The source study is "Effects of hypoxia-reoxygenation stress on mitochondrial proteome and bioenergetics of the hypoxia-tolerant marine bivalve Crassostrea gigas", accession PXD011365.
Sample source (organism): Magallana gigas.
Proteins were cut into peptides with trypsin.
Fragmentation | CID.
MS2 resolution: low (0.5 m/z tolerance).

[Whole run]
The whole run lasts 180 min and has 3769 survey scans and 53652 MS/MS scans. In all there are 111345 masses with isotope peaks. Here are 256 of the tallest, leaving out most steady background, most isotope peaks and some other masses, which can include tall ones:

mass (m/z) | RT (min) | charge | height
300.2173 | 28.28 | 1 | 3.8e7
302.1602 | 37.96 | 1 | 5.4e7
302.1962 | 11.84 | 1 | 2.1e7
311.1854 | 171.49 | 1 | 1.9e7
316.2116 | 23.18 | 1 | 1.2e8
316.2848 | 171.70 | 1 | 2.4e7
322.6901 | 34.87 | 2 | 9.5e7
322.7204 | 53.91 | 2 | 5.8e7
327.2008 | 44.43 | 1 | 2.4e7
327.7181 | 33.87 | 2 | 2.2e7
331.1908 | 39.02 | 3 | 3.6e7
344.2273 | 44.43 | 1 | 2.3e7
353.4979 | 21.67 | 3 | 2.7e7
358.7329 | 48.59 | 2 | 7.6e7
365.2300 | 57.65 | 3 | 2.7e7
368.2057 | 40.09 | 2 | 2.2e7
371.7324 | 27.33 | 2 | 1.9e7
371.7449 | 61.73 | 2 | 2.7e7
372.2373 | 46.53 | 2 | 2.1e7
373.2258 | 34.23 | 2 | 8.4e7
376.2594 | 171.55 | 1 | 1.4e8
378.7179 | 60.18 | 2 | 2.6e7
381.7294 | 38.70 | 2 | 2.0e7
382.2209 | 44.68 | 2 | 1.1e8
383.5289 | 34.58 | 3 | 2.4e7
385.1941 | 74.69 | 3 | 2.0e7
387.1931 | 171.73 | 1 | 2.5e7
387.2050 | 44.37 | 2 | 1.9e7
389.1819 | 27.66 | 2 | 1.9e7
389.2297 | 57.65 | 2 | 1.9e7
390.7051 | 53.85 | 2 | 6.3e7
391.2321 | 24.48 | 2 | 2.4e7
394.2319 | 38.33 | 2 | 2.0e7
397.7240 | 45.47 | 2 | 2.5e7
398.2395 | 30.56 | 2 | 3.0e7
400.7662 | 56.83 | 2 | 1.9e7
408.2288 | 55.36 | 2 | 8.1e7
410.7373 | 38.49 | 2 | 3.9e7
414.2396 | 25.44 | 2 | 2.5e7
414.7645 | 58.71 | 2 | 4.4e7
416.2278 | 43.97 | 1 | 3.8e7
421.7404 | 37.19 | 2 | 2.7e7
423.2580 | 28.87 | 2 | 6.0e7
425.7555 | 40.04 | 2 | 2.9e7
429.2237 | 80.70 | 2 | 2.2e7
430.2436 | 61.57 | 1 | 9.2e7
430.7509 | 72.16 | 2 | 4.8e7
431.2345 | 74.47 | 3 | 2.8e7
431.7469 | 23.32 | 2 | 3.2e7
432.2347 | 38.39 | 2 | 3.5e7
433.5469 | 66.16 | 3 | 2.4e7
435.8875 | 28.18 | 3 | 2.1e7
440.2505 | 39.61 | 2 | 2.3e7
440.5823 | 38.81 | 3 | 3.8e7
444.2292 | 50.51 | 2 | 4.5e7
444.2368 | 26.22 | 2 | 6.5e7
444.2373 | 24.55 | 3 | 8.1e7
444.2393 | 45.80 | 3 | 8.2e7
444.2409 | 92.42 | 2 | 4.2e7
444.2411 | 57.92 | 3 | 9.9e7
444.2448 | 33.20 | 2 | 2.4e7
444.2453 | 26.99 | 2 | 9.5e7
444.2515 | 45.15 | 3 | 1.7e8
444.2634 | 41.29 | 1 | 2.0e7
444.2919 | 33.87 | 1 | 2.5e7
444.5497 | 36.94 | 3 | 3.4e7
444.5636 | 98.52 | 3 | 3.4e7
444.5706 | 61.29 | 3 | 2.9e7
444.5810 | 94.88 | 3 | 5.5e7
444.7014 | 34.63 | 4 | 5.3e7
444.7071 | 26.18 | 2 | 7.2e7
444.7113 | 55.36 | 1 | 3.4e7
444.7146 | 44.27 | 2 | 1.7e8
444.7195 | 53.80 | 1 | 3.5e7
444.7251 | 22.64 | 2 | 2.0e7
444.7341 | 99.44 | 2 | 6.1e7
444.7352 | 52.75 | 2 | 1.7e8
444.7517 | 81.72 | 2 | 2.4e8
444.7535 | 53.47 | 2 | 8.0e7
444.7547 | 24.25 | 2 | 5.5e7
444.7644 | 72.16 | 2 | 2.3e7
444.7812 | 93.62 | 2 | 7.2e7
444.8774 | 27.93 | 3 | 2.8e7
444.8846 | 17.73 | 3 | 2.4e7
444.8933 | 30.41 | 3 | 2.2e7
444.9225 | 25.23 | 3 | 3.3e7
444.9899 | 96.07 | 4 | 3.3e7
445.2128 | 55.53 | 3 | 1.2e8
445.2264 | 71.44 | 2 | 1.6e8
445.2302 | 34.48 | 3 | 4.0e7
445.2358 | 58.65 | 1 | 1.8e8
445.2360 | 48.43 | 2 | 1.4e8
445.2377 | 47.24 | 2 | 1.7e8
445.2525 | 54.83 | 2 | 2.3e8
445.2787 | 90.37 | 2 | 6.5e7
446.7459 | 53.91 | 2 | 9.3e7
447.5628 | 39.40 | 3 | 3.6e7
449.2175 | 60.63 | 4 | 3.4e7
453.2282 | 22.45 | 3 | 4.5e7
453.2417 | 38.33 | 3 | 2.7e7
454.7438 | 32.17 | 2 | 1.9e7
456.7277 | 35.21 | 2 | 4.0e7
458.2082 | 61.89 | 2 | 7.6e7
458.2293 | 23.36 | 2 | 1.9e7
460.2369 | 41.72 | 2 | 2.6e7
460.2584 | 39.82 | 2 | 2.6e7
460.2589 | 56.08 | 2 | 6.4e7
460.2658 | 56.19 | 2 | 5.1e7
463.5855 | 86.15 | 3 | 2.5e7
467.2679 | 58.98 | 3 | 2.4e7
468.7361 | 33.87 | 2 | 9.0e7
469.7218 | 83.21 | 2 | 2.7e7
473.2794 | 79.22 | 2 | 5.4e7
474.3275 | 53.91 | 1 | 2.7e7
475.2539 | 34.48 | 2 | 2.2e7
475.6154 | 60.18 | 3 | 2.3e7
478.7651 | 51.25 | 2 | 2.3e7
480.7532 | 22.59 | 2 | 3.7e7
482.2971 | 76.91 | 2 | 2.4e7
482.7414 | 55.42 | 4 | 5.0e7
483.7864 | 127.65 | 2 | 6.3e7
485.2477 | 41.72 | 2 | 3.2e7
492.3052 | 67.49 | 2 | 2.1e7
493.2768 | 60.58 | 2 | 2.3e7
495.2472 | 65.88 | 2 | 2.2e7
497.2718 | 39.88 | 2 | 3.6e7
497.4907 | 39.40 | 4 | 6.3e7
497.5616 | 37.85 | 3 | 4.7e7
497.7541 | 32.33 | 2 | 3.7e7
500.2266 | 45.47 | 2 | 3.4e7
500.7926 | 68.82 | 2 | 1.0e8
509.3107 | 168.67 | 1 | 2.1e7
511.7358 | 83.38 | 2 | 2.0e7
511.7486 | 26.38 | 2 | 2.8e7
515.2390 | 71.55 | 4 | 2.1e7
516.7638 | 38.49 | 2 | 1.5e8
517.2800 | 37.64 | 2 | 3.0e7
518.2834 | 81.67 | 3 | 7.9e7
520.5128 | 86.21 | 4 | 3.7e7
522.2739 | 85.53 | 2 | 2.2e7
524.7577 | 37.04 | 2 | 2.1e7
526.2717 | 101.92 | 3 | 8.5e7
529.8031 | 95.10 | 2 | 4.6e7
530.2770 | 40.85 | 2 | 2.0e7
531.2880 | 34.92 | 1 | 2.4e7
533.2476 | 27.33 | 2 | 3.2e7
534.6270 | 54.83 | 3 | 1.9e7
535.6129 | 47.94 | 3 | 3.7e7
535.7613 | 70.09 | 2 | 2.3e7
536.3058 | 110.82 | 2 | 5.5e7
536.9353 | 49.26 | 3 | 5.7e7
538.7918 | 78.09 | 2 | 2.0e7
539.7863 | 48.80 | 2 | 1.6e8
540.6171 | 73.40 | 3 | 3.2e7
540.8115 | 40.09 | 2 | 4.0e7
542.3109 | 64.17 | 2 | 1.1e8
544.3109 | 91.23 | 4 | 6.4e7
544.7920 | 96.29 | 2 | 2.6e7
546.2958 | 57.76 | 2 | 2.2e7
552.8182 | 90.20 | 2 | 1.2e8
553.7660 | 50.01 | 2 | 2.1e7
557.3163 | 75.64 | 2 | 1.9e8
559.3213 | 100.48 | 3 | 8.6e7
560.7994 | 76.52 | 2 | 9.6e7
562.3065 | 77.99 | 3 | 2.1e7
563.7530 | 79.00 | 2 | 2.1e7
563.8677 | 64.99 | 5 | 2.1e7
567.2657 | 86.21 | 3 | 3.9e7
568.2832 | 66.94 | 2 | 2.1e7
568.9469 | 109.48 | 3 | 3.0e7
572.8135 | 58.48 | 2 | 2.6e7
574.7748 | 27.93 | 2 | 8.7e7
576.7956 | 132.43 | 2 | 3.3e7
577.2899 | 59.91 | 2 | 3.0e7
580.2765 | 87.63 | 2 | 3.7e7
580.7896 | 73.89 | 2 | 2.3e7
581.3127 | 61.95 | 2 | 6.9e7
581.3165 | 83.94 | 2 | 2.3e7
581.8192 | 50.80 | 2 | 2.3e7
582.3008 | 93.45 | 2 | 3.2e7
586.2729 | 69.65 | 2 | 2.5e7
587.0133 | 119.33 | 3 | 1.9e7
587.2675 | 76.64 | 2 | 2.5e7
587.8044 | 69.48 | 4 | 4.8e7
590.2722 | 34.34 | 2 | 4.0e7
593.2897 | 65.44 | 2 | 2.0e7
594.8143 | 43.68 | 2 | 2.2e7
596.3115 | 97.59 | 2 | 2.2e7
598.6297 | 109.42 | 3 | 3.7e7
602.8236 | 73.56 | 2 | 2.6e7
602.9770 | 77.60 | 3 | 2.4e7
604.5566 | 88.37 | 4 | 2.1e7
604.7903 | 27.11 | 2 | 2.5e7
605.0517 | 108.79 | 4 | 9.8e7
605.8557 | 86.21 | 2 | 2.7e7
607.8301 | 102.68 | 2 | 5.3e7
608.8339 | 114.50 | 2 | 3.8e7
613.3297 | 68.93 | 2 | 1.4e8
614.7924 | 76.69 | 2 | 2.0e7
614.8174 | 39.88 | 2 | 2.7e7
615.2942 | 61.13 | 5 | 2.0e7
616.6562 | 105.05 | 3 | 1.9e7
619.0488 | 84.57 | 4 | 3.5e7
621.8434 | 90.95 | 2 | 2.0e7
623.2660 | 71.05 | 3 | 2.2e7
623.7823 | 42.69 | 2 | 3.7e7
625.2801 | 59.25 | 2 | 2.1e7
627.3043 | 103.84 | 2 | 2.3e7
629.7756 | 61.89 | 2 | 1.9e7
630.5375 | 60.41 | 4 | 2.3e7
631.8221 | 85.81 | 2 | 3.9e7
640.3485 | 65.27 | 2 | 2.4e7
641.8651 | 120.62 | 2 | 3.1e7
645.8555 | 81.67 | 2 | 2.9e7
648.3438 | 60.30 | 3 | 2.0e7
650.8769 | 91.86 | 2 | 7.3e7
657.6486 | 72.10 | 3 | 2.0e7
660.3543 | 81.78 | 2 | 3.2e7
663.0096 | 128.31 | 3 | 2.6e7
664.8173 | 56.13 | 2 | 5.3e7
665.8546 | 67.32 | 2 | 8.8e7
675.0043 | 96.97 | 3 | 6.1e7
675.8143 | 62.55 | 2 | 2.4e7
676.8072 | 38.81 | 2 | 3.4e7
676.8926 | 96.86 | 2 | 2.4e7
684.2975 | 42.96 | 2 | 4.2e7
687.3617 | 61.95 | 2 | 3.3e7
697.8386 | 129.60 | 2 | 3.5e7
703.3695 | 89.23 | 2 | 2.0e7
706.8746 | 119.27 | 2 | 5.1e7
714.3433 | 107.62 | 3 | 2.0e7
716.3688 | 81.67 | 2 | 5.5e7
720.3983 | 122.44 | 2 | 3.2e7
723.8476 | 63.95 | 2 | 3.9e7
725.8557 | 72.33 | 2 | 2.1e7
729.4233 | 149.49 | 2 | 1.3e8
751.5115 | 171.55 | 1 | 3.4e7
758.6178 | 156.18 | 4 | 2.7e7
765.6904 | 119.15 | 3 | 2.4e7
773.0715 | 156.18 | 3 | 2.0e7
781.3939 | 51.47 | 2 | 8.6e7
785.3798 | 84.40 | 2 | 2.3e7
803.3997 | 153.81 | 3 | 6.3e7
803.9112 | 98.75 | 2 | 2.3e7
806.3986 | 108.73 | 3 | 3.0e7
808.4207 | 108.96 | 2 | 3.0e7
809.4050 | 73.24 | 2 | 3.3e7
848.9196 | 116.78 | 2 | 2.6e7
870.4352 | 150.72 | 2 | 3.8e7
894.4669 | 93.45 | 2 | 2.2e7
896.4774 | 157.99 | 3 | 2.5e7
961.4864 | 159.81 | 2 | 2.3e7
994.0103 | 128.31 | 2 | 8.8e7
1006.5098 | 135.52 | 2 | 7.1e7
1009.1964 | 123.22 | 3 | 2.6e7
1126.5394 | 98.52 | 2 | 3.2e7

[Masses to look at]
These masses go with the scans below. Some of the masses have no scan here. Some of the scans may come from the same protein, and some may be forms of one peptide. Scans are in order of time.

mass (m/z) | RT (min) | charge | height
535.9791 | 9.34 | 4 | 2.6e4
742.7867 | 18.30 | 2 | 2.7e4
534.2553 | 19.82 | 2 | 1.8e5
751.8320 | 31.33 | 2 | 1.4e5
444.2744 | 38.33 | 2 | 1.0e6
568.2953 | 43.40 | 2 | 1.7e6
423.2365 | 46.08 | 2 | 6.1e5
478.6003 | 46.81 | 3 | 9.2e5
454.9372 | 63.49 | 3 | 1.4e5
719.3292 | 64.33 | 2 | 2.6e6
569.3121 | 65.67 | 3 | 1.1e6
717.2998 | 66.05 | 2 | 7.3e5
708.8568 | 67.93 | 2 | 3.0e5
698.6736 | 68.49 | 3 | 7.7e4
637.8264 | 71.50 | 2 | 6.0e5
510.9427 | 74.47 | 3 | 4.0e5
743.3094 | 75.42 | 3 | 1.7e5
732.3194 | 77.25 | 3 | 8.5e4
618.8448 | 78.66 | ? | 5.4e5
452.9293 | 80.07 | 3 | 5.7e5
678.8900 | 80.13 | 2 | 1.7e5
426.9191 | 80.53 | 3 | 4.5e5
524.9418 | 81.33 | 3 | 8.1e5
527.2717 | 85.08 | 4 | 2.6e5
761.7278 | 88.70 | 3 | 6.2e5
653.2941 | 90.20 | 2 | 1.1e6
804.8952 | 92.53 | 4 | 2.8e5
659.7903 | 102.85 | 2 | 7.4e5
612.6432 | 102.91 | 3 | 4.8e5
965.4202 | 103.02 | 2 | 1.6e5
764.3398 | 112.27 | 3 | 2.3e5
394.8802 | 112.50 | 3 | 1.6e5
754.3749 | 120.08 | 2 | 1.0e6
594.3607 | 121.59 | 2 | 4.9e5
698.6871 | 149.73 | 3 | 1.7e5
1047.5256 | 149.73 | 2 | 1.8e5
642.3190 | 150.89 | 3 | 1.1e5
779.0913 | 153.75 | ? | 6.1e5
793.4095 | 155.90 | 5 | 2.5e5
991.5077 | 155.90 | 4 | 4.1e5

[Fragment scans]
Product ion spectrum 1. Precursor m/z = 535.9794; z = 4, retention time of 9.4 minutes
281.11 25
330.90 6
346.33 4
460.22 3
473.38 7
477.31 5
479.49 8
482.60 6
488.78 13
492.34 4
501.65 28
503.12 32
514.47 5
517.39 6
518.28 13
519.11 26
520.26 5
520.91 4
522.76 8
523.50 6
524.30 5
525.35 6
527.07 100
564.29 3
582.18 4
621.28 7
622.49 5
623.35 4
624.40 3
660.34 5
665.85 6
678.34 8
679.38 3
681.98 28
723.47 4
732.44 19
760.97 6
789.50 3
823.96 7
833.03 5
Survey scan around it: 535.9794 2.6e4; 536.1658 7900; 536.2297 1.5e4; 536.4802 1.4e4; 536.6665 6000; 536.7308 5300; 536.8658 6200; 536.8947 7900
Matched peaks: 346.33 (y3 +AQK), 477.31 (y4 +M), 564.29 (y5 +S), 621.28 (y6 +G), 678.34 (y7 +G), 681.98 (b12++), 732.44 (b13++ +T), 488.78 (b13+++), 760.97 (b14++ +G), 789.50 (b15++ +G), 833.03 (b16++ +S), 460.22 (y4-NH3), 660.34 (y7-H2O), 679.38 (y7 13C)
Candidate: SANKKEDEDDDDTGGSMAQK - 0.99

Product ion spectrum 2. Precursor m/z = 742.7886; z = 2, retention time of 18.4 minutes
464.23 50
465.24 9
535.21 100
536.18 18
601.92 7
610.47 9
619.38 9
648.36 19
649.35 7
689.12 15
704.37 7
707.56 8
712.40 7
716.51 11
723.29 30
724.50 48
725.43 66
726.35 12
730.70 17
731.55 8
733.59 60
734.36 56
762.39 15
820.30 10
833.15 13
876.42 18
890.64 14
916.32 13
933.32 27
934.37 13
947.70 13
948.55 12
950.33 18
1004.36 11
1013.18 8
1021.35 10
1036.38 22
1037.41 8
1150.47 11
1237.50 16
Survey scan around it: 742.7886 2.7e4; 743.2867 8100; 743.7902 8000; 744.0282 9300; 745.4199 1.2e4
Matched peaks: 464.23 (y3 +C(cam)ER), 535.21 (y4 +A), 648.36 (y5 +I), 762.39 (y6 +N), 876.42 (y7 +N), 1036.38 (y8 +C(cam)), 1150.47 (y9 +N), 1237.50 (y10 +S), 619.38 (y10++), 723.29 (b6), 950.33 (b8 +NI), 1021.35 (b9 +A), 610.47 (y10-H2O++), 820.30 (b7-NH3), 933.32 (b8-NH3), 1004.36 (b9-NH3), 733.59 (precursor-H2O++), 465.24 (y3 13C), 536.18 (y4 13C), 649.35 (y5 13C), 934.37 (b8-NH3 13C), 1037.41 (y8 13C)
Candidate: C(cam)SSNC(cam)NNIAC(cam)ER - 0.99

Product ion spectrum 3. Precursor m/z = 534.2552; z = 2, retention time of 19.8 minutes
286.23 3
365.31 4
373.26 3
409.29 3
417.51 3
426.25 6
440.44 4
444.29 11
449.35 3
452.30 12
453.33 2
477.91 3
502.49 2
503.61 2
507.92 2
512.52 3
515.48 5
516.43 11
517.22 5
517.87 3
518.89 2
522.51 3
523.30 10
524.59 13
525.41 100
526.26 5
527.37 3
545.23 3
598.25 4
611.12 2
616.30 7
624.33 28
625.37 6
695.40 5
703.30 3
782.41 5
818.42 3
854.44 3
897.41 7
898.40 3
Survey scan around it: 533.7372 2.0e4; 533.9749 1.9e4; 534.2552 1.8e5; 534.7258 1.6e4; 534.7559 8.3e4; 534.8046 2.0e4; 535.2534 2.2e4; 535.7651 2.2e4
Matched peaks: 365.31 (y3 +M(ox)AK), 452.30 (y4 +S), 523.30 (y5 +A), 624.33 (y6 +T), 695.40 (y7 +A), 782.41 (y8 +S), 897.41 (y9 +D), 449.35 (y9++), 286.23 (b3 +GLD), 373.26 (b4 +S), 444.29 (b5 +A), 545.23 (b6 +T), 616.30 (b7 +A), 703.30 (b8 +S), 426.25 (b5-H2O), 598.25 (b7-H2O), 525.41 (precursor-H2O++), 453.33 (y4 13C), 625.37 (y6 13C), 898.40 (y9 13C)
Candidate: GLDSATASM(ox)AK - 0.99

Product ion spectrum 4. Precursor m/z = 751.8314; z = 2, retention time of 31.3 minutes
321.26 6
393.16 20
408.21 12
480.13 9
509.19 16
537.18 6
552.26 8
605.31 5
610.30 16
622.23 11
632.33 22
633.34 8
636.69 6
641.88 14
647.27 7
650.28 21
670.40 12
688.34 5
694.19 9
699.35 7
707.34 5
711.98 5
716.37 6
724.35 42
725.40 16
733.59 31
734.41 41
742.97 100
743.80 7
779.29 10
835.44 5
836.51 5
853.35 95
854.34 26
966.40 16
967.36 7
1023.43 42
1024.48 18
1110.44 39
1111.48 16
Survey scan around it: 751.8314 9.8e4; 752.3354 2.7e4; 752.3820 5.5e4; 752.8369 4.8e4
Matched peaks: 321.26 (y3 +SSK), 408.21 (y4 +S), 509.19 (y5 +T), 610.30 (y6 +T), 724.35 (y7 +N), 853.35 (y8 +E), 966.40 (y9 +I), 1023.43 (y10 +G), 1110.44 (y11 +S), 641.88 (y13++ +GD), 670.40 (y14++ +G), 393.16 (b4), 480.13 (b5 +S), 537.18 (b6 +G), 650.28 (b7 +I), 779.29 (b8 +E), 707.34 (y7-NH3), 835.44 (y8-H2O), 632.33 (b7-H2O), 622.23 (a7), 742.97 (precursor-H2O++), 633.34 (b7-H2O 13C), 725.40 (y7 13C), 854.34 (y8 13C), 967.36 (y9 13C), 1024.48 (y10 13C), 1111.48 (y11 13C)
Candidate: YGGDSGIENTTSSSK - 0.99

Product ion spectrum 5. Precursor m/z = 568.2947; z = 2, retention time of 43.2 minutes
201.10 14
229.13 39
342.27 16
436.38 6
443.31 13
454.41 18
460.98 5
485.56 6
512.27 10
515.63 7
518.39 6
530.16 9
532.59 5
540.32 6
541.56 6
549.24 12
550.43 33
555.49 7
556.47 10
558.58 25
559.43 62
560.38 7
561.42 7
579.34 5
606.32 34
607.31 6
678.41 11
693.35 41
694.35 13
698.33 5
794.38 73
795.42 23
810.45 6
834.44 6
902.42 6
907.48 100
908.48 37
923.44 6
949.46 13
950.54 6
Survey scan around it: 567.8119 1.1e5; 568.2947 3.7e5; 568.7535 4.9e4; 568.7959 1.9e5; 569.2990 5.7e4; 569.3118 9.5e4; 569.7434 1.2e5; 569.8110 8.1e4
Matched peaks: 549.24 (y5), 606.32 (y6 +G), 693.35 (y7 +S), 794.38 (y8 +T), 907.48 (y9 +I), 454.41 (y9++), 229.13 (b2 +VE), 342.27 (b3 +I), 443.31 (b4 +T), 530.16 (b5 +S), 902.42 (b9), 512.27 (b5-H2O), 201.10 (a2), 559.43 (precursor-H2O++), 607.31 (y6 13C), 694.35 (y7 13C), 795.42 (y8 13C), 908.48 (y9 13C)
Candidate: VEITSGSDLSK - 0.99

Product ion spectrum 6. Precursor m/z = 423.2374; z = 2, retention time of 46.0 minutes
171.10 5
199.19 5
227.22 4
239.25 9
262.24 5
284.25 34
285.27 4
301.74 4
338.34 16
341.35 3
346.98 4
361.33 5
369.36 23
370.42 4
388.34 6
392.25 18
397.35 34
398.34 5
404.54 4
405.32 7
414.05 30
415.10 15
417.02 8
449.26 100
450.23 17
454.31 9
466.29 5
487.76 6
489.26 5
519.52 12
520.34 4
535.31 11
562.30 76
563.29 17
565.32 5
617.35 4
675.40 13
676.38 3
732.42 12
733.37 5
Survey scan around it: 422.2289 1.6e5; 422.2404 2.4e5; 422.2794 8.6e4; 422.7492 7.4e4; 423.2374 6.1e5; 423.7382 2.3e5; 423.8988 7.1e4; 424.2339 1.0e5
Matched peaks: 392.25 (y3 +GC(cam)R), 449.26 (y4 +G), 562.30 (y5 +I), 675.40 (y6 +I), 338.34 (y6++), 732.42 (y7 +G), 171.10 (b2 +IG), 284.25 (b3 +I), 397.35 (b4 +I), 454.31 (b5 +G), 369.36 (a4), 414.05 (precursor-H2O++), 398.34 (b4 13C), 450.23 (y4 13C), 563.29 (y5 13C), 676.38 (y6 13C), 733.37 (y7 13C)
Candidate: IGIIGGC(cam)R - 0.99

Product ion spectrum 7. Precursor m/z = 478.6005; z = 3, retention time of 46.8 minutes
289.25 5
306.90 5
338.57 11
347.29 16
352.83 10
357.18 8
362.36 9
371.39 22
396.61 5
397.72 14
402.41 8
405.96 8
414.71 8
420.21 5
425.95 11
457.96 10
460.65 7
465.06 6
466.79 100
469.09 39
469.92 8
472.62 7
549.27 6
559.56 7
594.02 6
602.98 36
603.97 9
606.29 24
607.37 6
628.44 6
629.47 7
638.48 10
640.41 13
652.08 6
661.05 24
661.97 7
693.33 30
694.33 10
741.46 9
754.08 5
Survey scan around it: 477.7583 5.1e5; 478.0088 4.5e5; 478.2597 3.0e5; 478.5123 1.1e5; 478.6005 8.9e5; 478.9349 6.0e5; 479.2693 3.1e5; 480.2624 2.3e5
Relative to scan 5, this peptide measures about 298.20 Da heavier. The peaks in common include that scan's y5, y6 and y7. Moved by the same mass: that scan's b3 to 640.41 (b6 here), b4 to 741.46 (b7 here).
Matched peaks: 549.27 (y5), 606.29 (y6 +G), 693.33 (y7 +S), 397.72 (y8++ +T), 661.05 (y13++), 640.41 (b6), 741.46 (b7 +T), 371.39 (b7++), 414.71 (b8++ +S), 362.36 (b7-H2O++), 347.29 (y3 or y7++), 607.37 (y6 13C), 694.33 (y7 13C)
Candidate: IGKVEITSGSDLSK - 0.90

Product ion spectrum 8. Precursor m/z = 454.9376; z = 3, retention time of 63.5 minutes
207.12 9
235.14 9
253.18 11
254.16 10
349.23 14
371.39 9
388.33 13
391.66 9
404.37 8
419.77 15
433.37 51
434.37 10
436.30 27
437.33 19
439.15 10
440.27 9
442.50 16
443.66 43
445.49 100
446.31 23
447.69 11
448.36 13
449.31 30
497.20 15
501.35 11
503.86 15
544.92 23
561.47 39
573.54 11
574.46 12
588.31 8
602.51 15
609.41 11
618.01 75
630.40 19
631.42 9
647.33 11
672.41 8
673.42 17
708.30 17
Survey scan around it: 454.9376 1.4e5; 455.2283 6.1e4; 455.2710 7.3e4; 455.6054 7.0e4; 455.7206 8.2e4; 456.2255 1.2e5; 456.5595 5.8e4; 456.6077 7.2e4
Matched peaks: 388.33 (y3 +LKK), 501.35 (y4 +I), 630.40 (y5 +E), 503.86 (y8++ +TFQ), 561.47 (y9++ +D), 618.01 (y10++ +I), 544.92 (b9++), 449.31 (precursor-H2O+++), 631.42 (y5 13C)
Candidate: KIDTFQEILKK - 0.99

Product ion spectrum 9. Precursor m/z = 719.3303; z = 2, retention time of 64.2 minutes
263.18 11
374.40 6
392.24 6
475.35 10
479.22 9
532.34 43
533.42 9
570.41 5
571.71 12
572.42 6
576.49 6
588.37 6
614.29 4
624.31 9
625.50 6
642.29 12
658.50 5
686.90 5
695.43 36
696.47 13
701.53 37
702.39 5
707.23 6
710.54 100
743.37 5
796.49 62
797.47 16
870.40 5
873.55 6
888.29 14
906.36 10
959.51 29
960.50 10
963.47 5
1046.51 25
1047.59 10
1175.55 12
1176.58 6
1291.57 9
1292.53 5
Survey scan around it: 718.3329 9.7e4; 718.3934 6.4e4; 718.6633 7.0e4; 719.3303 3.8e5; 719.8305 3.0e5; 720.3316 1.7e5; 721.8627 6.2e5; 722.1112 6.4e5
Matched peaks: 374.40 (y3 +QVK), 475.35 (y4 +T), 532.34 (y5 +G), 695.43 (y6 +Y), 796.49 (y7 +T), 959.51 (y8 +Y), 1046.51 (y9 +S), 1175.55 (y10 +E), 588.37 (y10++), 263.18 (b2 +FD), 392.24 (b3 +E), 479.22 (b4 +S), 642.29 (b5 +Y), 743.37 (b6 +T), 906.36 (b7 +Y), 963.47 (b8 +G), 1291.57 (b11 +TQV), 624.31 (b5-H2O), 888.29 (b7-H2O), 614.29 (a5), 710.54 (precursor-H2O++), 533.42 (y5 13C), 696.47 (y6 13C), 797.47 (y7 13C), 960.50 (y8 13C), 1047.59 (y9 13C), 1176.58 (y10 13C), 1292.53 (b11 13C)
Candidate: FDESYTYGTQVK - 0.99

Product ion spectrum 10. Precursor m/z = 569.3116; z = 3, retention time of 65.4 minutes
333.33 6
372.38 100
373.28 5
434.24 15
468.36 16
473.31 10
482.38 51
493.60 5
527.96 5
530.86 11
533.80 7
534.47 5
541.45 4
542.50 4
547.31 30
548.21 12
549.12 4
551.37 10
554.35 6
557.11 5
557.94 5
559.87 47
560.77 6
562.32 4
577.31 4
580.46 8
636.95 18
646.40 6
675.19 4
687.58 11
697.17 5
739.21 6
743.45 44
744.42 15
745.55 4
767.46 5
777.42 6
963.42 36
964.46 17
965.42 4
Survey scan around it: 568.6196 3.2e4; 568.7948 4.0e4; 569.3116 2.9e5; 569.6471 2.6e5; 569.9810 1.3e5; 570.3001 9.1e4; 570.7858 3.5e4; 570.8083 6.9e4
Matched peaks: 333.33 (y3 +SAR), 434.24 (y4 +T), 547.31 (y5 +I), 646.40 (y6 +V), 743.45 (y7 +P), 372.38 (y7++), 577.31 (b6), 777.42 (b8 +AE), 963.42 (b10 +GE), 482.38 (b10++), 530.86 (b11++ +P), 580.46 (b12++ +V), 636.95 (b13++ +I), 687.58 (b14++ +T), 473.31 (b10-H2O++), 548.21 (y5 13C), 744.42 (y7 13C), 964.46 (b10 13C)
Candidate: VGHIGIAEGEPVITSAR - 0.90

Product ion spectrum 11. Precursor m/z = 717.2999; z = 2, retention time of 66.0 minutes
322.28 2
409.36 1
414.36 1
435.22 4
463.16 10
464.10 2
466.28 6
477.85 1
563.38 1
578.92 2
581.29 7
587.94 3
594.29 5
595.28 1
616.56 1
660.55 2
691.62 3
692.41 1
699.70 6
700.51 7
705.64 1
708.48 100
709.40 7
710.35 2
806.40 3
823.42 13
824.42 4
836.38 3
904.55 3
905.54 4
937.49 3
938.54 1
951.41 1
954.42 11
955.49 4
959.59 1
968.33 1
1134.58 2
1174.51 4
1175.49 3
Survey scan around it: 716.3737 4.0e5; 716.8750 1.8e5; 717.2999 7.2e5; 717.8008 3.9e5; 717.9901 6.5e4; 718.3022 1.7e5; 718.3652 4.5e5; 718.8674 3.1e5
Matched peaks: 466.28 (y4), 581.29 (y5 +D), 823.42 (y7 +NQ), 954.42 (y8 +M), 1174.51 (y10 +GY), 587.94 (y10++), 806.40 (y7-NH3), 937.49 (y8-NH3), 463.16 (b4-NH3), 594.29 (b5-NH3), 836.38 (b7-NH3), 708.48 (precursor-H2O++), 464.10 (b4-NH3 13C), 595.28 (b5-NH3 13C), 824.42 (y7 13C), 938.54 (y8-NH3 13C), 955.49 (y8 13C), 1175.49 (y10 13C)
Candidate: QMGYMNQDGSFR - 0.99

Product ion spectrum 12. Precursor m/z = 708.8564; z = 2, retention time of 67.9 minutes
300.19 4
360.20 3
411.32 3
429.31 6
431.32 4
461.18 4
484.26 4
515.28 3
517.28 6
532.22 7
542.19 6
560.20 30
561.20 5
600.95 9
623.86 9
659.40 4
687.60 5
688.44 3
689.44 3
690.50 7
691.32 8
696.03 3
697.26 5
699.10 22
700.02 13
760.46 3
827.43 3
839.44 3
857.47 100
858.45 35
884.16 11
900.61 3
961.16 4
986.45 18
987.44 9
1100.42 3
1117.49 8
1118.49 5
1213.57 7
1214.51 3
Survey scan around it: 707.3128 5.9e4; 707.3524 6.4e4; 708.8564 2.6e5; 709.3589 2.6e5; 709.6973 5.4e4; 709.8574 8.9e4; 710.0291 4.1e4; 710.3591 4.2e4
Matched peaks: 517.28 (y5), 760.46 (y8 +GSV), 857.47 (y9 +P), 986.45 (y10 +E), 1117.49 (y11 +M), 623.86 (y12++ +E), 659.40 (y13++ +A), 431.32 (b4), 560.20 (b5 +E), 1213.57 (b12), 839.44 (y9-H2O), 542.19 (b5-H2O), 697.26 (b7-NH3), 532.22 (a5), 561.20 (b5 13C), 858.45 (y9 13C), 987.44 (y10 13C), 1118.49 (y11 13C), 1214.51 (b12 13C)
Candidate: VAEMEPGSVAEIGK - 0.99

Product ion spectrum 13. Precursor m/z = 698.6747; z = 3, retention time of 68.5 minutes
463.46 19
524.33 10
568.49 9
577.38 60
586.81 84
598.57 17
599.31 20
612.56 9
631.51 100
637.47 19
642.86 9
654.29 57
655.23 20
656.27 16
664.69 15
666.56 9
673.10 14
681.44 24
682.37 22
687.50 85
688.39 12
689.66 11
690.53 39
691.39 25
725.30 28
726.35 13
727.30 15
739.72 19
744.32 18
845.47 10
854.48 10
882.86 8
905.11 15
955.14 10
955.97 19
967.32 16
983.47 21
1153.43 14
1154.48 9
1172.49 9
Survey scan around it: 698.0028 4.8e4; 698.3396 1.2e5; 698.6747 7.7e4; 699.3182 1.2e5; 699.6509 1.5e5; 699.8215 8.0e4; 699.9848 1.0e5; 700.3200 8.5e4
Matched peaks: none
Candidate: unidentified

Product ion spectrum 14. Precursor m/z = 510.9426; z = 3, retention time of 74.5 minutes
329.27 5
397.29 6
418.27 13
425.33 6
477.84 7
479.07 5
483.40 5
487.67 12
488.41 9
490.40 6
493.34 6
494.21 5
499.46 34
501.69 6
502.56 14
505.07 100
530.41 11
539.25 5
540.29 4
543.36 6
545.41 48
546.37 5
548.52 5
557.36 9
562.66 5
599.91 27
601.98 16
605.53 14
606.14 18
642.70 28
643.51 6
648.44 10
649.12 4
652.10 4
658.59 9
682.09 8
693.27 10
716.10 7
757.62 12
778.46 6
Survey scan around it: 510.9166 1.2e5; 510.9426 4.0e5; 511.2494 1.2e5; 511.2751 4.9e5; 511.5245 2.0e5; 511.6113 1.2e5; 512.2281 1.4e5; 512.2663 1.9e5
Matched peaks: 490.40 (y4), 605.53 (y5 +D), 487.67 (y8++ +QLK), 545.41 (y9++ +D), 601.98 (y10++ +I), 658.59 (y11++ +L), 329.27 (b3 +QSL), 557.36 (b5 +ID), 425.33 (b4-NH3), 693.27 (b12++ or y12-H2O++), 505.07 (precursor-H2O+++)
Candidate: QSLIDQLKDTNQK - 0.99

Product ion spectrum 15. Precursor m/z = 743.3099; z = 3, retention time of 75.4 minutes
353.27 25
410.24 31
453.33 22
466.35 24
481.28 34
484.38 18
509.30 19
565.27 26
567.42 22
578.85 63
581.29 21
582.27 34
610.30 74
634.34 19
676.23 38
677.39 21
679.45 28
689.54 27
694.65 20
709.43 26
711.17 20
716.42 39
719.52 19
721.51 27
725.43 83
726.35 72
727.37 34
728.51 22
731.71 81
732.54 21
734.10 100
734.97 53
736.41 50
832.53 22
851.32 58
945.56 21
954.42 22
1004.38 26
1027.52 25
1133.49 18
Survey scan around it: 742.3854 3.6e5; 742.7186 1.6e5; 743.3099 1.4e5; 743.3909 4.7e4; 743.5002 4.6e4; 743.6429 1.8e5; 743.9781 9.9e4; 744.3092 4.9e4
Matched peaks: 565.27 (y4), 679.45 (y5 +N), 736.41 (y6 +G), 851.32 (y7 +D), 694.65 (y11++), 581.29 (b5), 1004.38 (b8 +YPY), 1133.49 (b9 +E), 567.42 (b9++), 689.54 (b11++ +DE), 832.53 (b14++ +DGN), 1027.52 (b17++ +DQF)
Candidate: HSEINYPYEDEDGNDQFR - 0.99

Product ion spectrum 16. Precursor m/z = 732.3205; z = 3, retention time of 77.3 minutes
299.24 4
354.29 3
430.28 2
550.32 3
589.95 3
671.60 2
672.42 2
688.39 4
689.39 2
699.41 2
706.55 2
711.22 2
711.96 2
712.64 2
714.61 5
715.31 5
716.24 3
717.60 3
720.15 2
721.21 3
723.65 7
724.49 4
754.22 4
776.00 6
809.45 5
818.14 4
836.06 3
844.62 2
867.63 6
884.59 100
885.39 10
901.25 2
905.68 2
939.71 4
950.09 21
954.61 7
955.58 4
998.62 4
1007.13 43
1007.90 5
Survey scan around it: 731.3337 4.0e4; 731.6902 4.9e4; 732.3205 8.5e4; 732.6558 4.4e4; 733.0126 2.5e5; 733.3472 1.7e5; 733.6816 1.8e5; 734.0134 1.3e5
Matched peaks: 550.32 (y10++), 688.39 (y12++ +FE), 818.14 (y14++ +QM), 867.63 (y15++ +V), 954.61 (y16++ +C(pam))
Candidate: TGEC(pam)VQMFEGHDSDINSVR - 0.40

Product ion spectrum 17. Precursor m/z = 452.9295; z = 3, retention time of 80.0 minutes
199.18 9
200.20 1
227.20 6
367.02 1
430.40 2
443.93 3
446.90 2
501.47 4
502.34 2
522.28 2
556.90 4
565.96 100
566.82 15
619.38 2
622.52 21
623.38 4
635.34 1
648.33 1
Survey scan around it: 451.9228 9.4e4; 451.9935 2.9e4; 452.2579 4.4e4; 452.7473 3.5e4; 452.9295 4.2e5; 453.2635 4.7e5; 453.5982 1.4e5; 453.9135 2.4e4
Matched peaks: 443.93 (y7++), 501.47 (y8++ +D), 565.96 (y9++ +E), 622.52 (y10++ +L), 227.20 (b2 +LL), 556.90 (y9-H2O++), 199.18 (a2), 446.90 (precursor-H2O+++)
Candidate: LLEDREVELLK - 0.99

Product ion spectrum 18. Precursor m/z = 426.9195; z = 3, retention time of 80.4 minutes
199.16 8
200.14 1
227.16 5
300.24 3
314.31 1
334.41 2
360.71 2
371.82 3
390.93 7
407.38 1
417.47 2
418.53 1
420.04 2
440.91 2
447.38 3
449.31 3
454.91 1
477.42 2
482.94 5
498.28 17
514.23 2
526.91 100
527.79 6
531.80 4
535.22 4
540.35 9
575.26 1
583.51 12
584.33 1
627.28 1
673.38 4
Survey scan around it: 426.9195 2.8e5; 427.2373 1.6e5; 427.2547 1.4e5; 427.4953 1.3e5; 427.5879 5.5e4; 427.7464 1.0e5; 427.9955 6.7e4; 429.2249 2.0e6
Matched peaks: 482.94 (y4), 526.91 (y9++), 583.51 (y10++ +I), 498.28 (b9++)
Candidate: IIVDLIEAQHK - 0.99

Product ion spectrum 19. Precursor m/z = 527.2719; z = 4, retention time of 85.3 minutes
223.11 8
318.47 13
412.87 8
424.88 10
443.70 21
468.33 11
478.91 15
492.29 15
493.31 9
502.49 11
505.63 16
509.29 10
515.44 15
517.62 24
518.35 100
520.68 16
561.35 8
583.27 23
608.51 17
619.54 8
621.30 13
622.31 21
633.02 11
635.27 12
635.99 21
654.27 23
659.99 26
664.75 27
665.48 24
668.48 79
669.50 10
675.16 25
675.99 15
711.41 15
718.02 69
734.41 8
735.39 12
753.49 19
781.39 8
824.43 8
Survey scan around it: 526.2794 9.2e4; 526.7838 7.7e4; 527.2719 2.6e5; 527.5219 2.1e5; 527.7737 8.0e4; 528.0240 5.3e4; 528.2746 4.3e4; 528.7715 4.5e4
Matched peaks: 468.33 (y4), 583.27 (y5 +D), 654.27 (y6 +A), 824.43 (y8 +AV), 412.87 (y8++), 735.39 (y7-H2O), 633.02 (b10-H2O++), 668.48 (b11-H2O++), 718.02 (b12-H2O++), 659.99 (y12++ or y17+++), 753.49 (y7 or b13-H2O++)
Candidate: EIYERPPHIFAVADSAYK - 0.90

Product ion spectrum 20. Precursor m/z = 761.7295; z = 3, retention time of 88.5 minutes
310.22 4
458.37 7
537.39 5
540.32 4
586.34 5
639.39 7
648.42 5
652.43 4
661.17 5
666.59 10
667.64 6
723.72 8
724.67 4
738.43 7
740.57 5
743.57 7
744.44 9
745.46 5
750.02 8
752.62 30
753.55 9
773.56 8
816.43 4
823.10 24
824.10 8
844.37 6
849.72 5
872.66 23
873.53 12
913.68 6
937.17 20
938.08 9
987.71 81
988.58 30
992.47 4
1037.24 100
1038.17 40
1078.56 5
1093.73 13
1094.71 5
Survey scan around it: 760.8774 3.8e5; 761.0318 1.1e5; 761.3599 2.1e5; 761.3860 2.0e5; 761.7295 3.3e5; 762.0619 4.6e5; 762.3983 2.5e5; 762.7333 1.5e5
Matched peaks: 458.37 (y4), 586.34 (y5 +Q), 844.37 (y7 +EE), 537.39 (y9++ +TK), 666.59 (y11++ +EE), 773.56 (y13++ +VD), 823.10 (y14++ +V), 872.66 (y15++ +V), 937.17 (y16++ +E), 987.71 (y17++ +T), 1037.24 (y18++ +V), 1093.73 (y19++ +L), 310.22 (b3 +PLV), 540.32 (b5 +TE), 639.39 (b6 +V), 738.43 (b7 +V), 849.72 (b15++), 913.68 (b16++ +Q)
Candidate: PLVTEVVVDEETKEEQPVSR - 0.99

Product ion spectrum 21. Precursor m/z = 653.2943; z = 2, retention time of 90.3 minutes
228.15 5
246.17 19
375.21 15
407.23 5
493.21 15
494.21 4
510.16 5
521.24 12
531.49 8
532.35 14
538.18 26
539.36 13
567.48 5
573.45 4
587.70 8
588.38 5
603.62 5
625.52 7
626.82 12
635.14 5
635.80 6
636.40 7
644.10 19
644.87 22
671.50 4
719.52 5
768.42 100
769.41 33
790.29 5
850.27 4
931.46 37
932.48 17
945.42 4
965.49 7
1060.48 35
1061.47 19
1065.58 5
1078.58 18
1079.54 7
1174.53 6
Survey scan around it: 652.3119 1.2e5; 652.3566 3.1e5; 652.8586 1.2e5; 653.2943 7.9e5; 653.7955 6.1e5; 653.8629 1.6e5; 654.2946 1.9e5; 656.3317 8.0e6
Matched peaks: 768.42 (y6), 931.46 (y7 +Y), 1060.48 (y8 +E), 1174.53 (y9 +N), 587.70 (y9++), 375.21 (b3 +MNE), 538.18 (b4 +Y), 635.14 (b5 +P), 945.42 (b7 +YF), 521.24 (b4-NH3), 510.16 (a4), 246.17 (y2 or b2), 644.10 (precursor-H2O++), 769.41 (y6 13C), 932.48 (y7 13C), 1061.47 (y8 13C)
Candidate: MNEYPYFDVK - 0.99

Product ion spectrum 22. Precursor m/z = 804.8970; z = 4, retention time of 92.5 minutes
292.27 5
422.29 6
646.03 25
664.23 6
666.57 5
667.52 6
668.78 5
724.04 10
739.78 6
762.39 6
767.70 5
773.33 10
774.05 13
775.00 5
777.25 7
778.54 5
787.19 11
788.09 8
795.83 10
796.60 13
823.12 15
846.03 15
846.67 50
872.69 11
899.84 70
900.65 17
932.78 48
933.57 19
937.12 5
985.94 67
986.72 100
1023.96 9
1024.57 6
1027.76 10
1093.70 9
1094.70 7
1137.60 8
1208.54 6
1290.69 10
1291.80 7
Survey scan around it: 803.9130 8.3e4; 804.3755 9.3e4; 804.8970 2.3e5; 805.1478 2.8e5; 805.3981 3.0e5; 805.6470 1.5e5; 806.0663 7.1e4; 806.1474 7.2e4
Relative to scan 20, the neutral mass is about 933.39 Da heavier. Recurring here: that scan's y11++, y13++, y14++, y15++, y16++ and y19++.
Matched peaks: 666.57 (y11++), 724.04 (y12++ +D), 773.33 (y13++ +V), 823.12 (y14++ +V), 872.69 (y15++ +V), 937.12 (y16++ +E), 1093.70 (y19++ +LVT), 899.84 (y23+++), 932.78 (y24+++ +V), 1023.96 (y26+++ +NC(cam)), 422.29 (b3 +FNC(cam)), 787.19 (b13++), 664.23 (b5-NH3), 985.94 (y25+++ or b25+++)
Candidate: FNC(cam)VC(cam)PRPLVTEVVVDEETKEEQPVSR - 0.99

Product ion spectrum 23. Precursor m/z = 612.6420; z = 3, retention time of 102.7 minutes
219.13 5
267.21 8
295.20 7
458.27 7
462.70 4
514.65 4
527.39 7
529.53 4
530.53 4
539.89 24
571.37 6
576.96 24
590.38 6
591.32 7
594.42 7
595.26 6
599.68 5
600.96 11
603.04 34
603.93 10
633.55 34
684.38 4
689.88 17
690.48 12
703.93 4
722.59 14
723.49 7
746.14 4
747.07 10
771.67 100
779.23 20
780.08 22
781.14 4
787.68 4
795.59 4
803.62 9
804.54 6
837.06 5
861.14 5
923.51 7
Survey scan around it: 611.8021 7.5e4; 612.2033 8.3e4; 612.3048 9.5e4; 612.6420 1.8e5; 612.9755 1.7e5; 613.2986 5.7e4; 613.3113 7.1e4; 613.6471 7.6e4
Matched peaks: 462.70 (y7++), 527.39 (y8++ +E), 576.96 (y9++ +V), 633.55 (y10++ +I), 689.88 (y11++ +I), 771.67 (y12++ +Y), 837.06 (y13++ +M), 295.20 (b2 +YM), 458.27 (b3 +Y), 571.37 (b4 +I), 684.38 (b5 +I), 267.21 (a2)
Candidate: YMYIIVEC(cam)PEHIIR - 0.99

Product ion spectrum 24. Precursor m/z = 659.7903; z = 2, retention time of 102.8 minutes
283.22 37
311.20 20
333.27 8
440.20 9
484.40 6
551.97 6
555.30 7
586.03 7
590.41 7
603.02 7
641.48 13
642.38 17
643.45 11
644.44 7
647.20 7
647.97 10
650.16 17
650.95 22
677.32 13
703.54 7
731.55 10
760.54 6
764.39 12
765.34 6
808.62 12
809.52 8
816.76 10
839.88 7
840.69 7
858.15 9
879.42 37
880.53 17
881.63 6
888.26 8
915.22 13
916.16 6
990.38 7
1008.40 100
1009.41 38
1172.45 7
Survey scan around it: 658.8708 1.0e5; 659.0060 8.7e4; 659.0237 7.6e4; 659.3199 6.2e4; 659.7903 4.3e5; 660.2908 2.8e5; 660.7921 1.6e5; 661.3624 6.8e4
Matched peaks: 333.27 (y2 +WK), 590.41 (y4 +WA), 677.32 (y5 +S), 764.39 (y6 +S), 879.42 (y7 +D), 1008.40 (y8 +E), 311.20 (b2 +FY), 440.20 (b3 +E), 555.30 (b4 +D), 642.38 (b5 +S), 915.22 (b7 +SW), 1172.45 (b9 +AW), 990.38 (y8-H2O), 283.22 (a2), 650.95 (precursor-H2O++), 765.34 (y6 13C), 880.53 (y7 13C), 916.16 (b7 13C), 1009.41 (y8 13C)
Candidate: FYEDSSWAWK - 0.99

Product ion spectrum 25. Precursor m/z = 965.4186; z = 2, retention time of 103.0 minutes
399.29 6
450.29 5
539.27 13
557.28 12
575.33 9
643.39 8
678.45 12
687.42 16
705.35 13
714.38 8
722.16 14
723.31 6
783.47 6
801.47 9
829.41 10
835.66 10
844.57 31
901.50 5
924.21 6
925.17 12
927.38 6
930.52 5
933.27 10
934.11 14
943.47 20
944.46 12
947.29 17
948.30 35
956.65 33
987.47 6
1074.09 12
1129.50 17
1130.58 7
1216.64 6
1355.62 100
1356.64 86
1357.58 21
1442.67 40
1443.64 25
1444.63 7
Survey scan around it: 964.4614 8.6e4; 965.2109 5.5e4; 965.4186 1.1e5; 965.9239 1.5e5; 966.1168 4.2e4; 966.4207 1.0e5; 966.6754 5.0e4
Matched peaks: 643.39 (y5), 714.38 (y6 +A), 829.41 (y7 +D), 943.47 (y8 +N), 1129.50 (y9 +W), 1355.62 (y11 +PE), 678.45 (y11++), 1442.67 (y12 +S), 722.16 (y12++), 844.57 (y15++ +SSA), 575.33 (b6), 801.47 (b8 +PE), 987.47 (b9 +W), 1216.64 (b11 +ND), 399.29 (b4-H2O), 557.28 (b6-H2O), 783.47 (b8-H2O), 956.65 (precursor-H2O++), 944.46 (y8 13C), 1130.58 (y9 13C), 1356.64 (y11 13C), 1443.64 (y12 13C)
Candidate: LESSASPEWNDAFM(ox)MAK - 0.65; else LESSASPEWNDAFMM(ox)AK - 0.35
Same sequence; the site is what is uncertain.

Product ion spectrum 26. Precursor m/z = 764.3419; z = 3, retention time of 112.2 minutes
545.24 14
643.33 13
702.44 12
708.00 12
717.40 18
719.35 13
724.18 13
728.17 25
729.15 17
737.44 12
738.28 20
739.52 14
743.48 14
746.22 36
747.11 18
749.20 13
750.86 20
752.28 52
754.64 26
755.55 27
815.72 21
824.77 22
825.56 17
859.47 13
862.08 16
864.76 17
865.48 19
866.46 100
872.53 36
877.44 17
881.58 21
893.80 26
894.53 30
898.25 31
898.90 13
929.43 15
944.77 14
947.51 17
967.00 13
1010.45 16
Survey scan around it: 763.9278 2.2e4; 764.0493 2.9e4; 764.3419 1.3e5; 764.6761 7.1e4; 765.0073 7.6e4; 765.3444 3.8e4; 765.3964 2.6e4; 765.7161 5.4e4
Matched peaks: 545.24 (y5), 717.40 (y7 +TA), 877.44 (y8 +C(cam)), 724.18 (y14++), 824.77 (y16++ +SD), 881.58 (y17++ +I), 643.33 (b6), 708.00 (b14++), 967.00 (b19++), 1010.45 (b20++ +S), 872.53 (y17-H2O++)
Candidate: GEDDIISDGDNALVC(cam)TAEGSPR - 0.90

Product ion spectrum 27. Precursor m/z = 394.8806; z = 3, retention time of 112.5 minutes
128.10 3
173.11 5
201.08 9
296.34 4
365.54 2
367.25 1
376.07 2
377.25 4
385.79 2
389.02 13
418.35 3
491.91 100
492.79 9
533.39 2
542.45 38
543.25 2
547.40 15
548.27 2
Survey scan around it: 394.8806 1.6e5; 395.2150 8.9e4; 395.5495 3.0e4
Matched peaks: 296.34 (y4++), 491.91 (y7++ +FED), 542.45 (y8++ +T), 201.08 (b2 +VT), 173.11 (a2), 389.02 (precursor-H2O+++)
Candidate: VTFEDLFRR - 0.99

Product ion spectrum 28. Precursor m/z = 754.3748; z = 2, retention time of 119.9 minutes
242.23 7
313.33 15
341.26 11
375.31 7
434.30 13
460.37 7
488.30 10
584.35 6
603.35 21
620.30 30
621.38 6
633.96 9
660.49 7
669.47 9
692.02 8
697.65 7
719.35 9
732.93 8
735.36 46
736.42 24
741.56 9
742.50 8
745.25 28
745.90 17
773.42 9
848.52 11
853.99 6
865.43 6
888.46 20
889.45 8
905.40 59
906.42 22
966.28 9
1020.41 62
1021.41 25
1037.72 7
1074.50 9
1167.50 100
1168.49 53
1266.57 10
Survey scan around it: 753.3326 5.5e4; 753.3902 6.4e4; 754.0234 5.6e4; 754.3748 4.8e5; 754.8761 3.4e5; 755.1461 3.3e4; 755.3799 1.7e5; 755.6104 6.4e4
Matched peaks: 434.30 (y4), 620.30 (y5 +W), 735.36 (y6 +D), 848.52 (y7 +I), 905.40 (y8 +G), 1020.41 (y9 +D), 1167.50 (y10 +F), 584.35 (y10++), 1266.57 (y11 +V), 633.96 (y11++), 669.47 (y12++ +A), 242.23 (b3 +IGA), 341.26 (b4 +V), 488.30 (b5 +F), 603.35 (b6 +D), 773.42 (b8 +GI), 888.46 (b9 +D), 1074.50 (b10 +W), 313.33 (a4), 460.37 (a5), 745.25 (precursor-H2O++), 621.38 (y5 13C), 736.42 (y6 13C), 889.45 (b9 13C), 906.42 (y8 13C), 1021.41 (y9 13C), 1168.49 (y10 13C)
Candidate: IGAVFDGIDWGTEK - 0.99

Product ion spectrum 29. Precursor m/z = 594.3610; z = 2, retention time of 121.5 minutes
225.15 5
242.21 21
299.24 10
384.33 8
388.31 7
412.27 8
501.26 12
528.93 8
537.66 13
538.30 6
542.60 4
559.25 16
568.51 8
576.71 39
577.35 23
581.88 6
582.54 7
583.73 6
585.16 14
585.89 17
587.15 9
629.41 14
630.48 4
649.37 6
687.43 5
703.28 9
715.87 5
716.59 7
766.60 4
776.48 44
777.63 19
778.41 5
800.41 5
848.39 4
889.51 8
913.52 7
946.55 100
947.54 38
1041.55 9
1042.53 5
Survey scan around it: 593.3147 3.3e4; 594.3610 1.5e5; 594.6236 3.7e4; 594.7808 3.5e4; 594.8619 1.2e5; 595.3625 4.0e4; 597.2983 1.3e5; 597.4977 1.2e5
Matched peaks: 388.31 (y3 +LQK), 501.26 (y4 +L), 629.41 (y5 +Q), 776.48 (y6 +F), 889.51 (y7 +L), 946.55 (y8 +G), 242.21 (b2 +LQ), 299.24 (b3 +G), 412.27 (b4 +L), 559.25 (b5 +F), 687.43 (b6 +Q), 800.41 (b7 +L), 913.52 (b8 +L), 1041.55 (b9 +Q), 225.15 (b2-NH3), 384.33 (a4), 585.16 (precursor-H2O++), 630.48 (y5 13C), 777.63 (y6 13C), 947.54 (y8 13C), 1042.53 (b9 13C)
Candidate: LQGLFQLLQK - 0.99

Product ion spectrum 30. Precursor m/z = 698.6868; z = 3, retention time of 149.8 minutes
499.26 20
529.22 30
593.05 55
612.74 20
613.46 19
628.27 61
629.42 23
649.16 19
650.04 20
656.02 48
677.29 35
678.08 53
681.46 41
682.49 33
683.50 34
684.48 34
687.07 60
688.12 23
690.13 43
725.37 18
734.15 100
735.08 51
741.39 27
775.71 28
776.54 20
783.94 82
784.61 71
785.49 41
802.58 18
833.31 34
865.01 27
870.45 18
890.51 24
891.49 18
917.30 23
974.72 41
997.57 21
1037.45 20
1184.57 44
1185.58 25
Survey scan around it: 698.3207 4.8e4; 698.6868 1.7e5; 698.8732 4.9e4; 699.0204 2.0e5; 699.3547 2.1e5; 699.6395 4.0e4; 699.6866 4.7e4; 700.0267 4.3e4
Matched peaks: 683.50 (y5), 784.61 (y6 +T), 997.57 (y8 +NV), 499.26 (y8++), 612.74 (y10++ +NL), 677.29 (y11++ +E), 734.15 (y12++ +L), 833.31 (y14++ +VV), 529.22 (b5), 628.27 (b6 +V), 741.39 (b7 +L), 870.45 (b8 +E), 656.02 (b12++), 974.72 (b17++), 629.42 (b6 13C), 785.49 (y6 13C)
Candidate: DANEVVLENLNVTYEMIK - 0.90

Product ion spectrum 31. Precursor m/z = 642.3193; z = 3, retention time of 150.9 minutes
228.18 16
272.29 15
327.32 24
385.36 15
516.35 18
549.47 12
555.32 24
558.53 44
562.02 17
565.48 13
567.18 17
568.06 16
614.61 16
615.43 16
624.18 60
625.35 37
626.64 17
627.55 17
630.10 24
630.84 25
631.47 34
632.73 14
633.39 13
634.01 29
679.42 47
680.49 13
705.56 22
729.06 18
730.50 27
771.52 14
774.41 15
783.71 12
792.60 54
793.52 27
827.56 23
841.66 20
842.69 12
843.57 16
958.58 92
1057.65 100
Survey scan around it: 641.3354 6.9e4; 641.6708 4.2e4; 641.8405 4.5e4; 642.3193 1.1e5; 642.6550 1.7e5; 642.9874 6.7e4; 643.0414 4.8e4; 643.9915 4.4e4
Matched peaks: 272.29 (y2 +PR), 385.36 (y3 +L), 516.35 (y4 +M), 679.42 (y5 +Y), 792.60 (y6 +L), 841.66 (y14++), 567.18 (b10++), 624.18 (b11++ +L), 705.56 (b12++ +Y), 827.56 (b14++ +ML), 774.41 (y6-H2O), 558.53 (b10-H2O++), 680.49 (y5 13C), 793.52 (y6 13C)
Candidate: ENPSEYVNTVLYMLPR - 0.90

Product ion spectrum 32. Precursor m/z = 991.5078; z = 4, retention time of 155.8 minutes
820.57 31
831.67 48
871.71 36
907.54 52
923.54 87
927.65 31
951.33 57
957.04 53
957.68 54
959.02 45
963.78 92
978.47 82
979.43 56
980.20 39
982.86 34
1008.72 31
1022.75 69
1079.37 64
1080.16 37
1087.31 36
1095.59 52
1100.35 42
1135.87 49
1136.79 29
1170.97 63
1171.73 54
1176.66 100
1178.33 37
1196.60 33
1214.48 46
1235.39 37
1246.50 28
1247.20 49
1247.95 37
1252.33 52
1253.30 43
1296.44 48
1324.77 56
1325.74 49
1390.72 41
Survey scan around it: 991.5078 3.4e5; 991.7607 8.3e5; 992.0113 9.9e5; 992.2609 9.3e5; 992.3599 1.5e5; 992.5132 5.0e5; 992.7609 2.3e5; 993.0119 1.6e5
Matched peaks: 820.57 (y8), 907.54 (y9 +S), 1095.59 (y11 +TS), 1196.60 (y12 +T), 1324.77 (y14 +GA), 1022.75 (y20++), 1079.37 (y21++ +L), 1135.87 (y22++ +L), 1296.44 (y25++ +SYA), 957.68 (b9), 1178.33 (b22++), 1246.50 (b23++ +H), 1325.74 (y14 13C)
Candidate: LPLINDGYAVQSTSYALLAHINHFGATTSSDSTSGLIK - 0.90

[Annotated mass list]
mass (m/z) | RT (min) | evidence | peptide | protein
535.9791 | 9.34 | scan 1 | SANKKEDEDDDDTGGSMAQK | Kinesin-like protein (A0A8W8M462)
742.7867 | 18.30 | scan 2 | C(cam)SSNC(cam)NNIAC(cam)ER | EGF-like domain-containing protein (A0A8W8P0A1)
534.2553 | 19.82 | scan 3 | GLDSATASM(ox)AK | Long-chain specific acyl-CoA dehydrogenase, mitochondrial (K1RDF6)
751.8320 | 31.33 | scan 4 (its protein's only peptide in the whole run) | YGGDSGIENTTSSSK | Ras-related protein Rab-43 (A0A8W8M0E4) (rests on one peptide)
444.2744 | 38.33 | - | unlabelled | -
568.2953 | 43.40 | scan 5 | VEITSGSDLSK | 28S ribosomal protein S28, mitochondrial (A0A8W8NEB6)
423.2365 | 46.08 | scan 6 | IGIIGGC(cam)R | ATP-dependent (S)-NAD(P)H-hydrate dehydratase (A0A8W8LG65)
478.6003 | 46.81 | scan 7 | IGKVEITSGSDLSK | 28S ribosomal protein S28, mitochondrial (A0A8W8NEB6)
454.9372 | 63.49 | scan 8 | KIDTFQEILKK | Rhophilin-2 (A0A8W8KG06)
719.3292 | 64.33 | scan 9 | FDESYTYGTQVK | 28S ribosomal protein S28, mitochondrial (A0A8W8NEB6)
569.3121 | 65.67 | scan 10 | VGHIGIAEGEPVITSAR | Glycosyltransferase 2-like domain-containing protein (A0A8W8LL96)
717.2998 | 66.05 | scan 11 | QMGYMNQDGSFR | CD109 antigen (K1QTV1)
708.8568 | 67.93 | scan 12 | VAEMEPGSVAEIGK | Rhophilin-2 (A0A8W8KG06)
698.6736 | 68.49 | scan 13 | unlabelled | -
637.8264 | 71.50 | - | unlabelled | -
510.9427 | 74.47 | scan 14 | QSLIDQLKDTNQK | Kinesin-like protein (A0A8W8M462)
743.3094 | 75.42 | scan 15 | HSEINYPYEDEDGNDQFR | EGF-like domain-containing protein (A0A8W8P0A1)
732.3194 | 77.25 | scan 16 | TGEC(pam)VQMFEGHDSDINSVR (only a guess) | Guanine nucleotide-binding protein subunit beta-5 (K1RF07), if the peptide is right
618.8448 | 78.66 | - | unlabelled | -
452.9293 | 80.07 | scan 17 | LLEDREVELLK | 28S ribosomal protein S28, mitochondrial (A0A8W8NEB6)
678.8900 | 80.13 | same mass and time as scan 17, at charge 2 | LLEDREVELLK | 28S ribosomal protein S28, mitochondrial (A0A8W8NEB6)
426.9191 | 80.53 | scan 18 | IIVDLIEAQHK | Myosin-Id (A0A8W8MGZ1)
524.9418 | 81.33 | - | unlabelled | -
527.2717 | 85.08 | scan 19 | EIYERPPHIFAVADSAYK | Myosin-Id (A0A8W8MGZ1)
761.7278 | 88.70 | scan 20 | PLVTEVVVDEETKEEQPVSR | 28S ribosomal protein S28, mitochondrial (A0A8W8NEB6)
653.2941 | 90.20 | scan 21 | MNEYPYFDVK | CD109 antigen (K1QTV1)
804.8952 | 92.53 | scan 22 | FNC(cam)VC(cam)PRPLVTEVVVDEETKEEQPVSR | 28S ribosomal protein S28, mitochondrial (A0A8W8NEB6)
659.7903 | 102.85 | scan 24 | FYEDSSWAWK | CD109 antigen (K1QTV1)
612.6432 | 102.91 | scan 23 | YMYIIVEC(cam)PEHIIR | CD109 antigen (K1QTV1)
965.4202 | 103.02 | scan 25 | LESSASPEWNDAFM(ox)MAK (site uncertain) | CD109 antigen (K1QTV1)
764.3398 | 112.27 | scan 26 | GEDDIISDGDNALVC(cam)TAEGSPR | ATP-dependent (S)-NAD(P)H-hydrate dehydratase (A0A8W8LG65)
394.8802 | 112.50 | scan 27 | VTFEDLFRR | 28S ribosomal protein S28, mitochondrial (A0A8W8NEB6)
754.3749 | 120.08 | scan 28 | IGAVFDGIDWGTEK | Glycosyltransferase 2-like domain-containing protein (A0A8W8LL96)
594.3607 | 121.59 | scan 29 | LQGLFQLLQK | Myosin-Id (A0A8W8MGZ1)
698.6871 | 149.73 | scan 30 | DANEVVLENLNVTYEMIK | Putative 39S ribosomal protein L24, mitochondrial (K1PPY9)
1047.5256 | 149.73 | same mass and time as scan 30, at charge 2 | DANEVVLENLNVTYEMIK | Putative 39S ribosomal protein L24, mitochondrial (K1PPY9)
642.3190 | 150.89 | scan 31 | ENPSEYVNTVLYMLPR | CD109 antigen (K1QTV1)
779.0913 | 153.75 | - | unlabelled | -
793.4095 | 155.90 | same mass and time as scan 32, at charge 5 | LPLINDGYAVQSTSYALLAHINHFGATTSSDSTSGLIK | CD109 antigen (K1QTV1)
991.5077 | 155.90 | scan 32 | LPLINDGYAVQSTSYALLAHINHFGATTSSDSTSGLIK | CD109 antigen (K1QTV1)

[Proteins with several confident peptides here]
- Scans 1 and 14: 2 peptides of Kinesin-like protein (A0A8W8M462, Magallana gigas). These scans cover residues 732-744 and 819-838 of its 960 residues.
- Scans 2 and 15: 2 peptides of EGF-like domain-containing protein (A0A8W8P0A1, Magallana gigas). These scans cover residues 2327-2338 and 2563-2580 of its 2603 residues.
- Scans 5, 7, 9, 17, 20, 22 and 27: 7 peptides of 28S ribosomal protein S28, mitochondrial (A0A8W8NEB6, Magallana gigas). These scans cover residues 37-47, 50-63, 66-74 and 108-146 of its 194 residues.
- Scans 6 and 26: 2 peptides of ATP-dependent (S)-NAD(P)H-hydrate dehydratase (A0A8W8LG65, Magallana gigas). These scans cover residues 62-69 and 233-254 of its 312 residues.
- Scans 8 and 12: 2 peptides of Rhophilin-2 (A0A8W8KG06, Magallana gigas). These scans cover residues 433-443 and 537-550 of its 664 residues.
- Scans 10 and 28: 2 peptides of Glycosyltransferase 2-like domain-containing protein (A0A8W8LL96, Magallana gigas). These scans cover residues 194-207 and 445-461 of its 511 residues.
- Scans 11, 21, 23, 24, 25, 31 and 32: 7 peptides of CD109 antigen (CGI_10023706, K1QTV1, Magallana gigas). These scans cover residues 463-472, 1155-1164, 1214-1227, 1456-1467, 1642-1695 and 1747-1763 of its 1997 residues.
- Scans 18, 19 and 29: 3 peptides of Myosin-Id (A0A8W8MGZ1, Magallana gigas). These scans cover residues 72-89, 451-461 and 779-788 of its 1014 residues.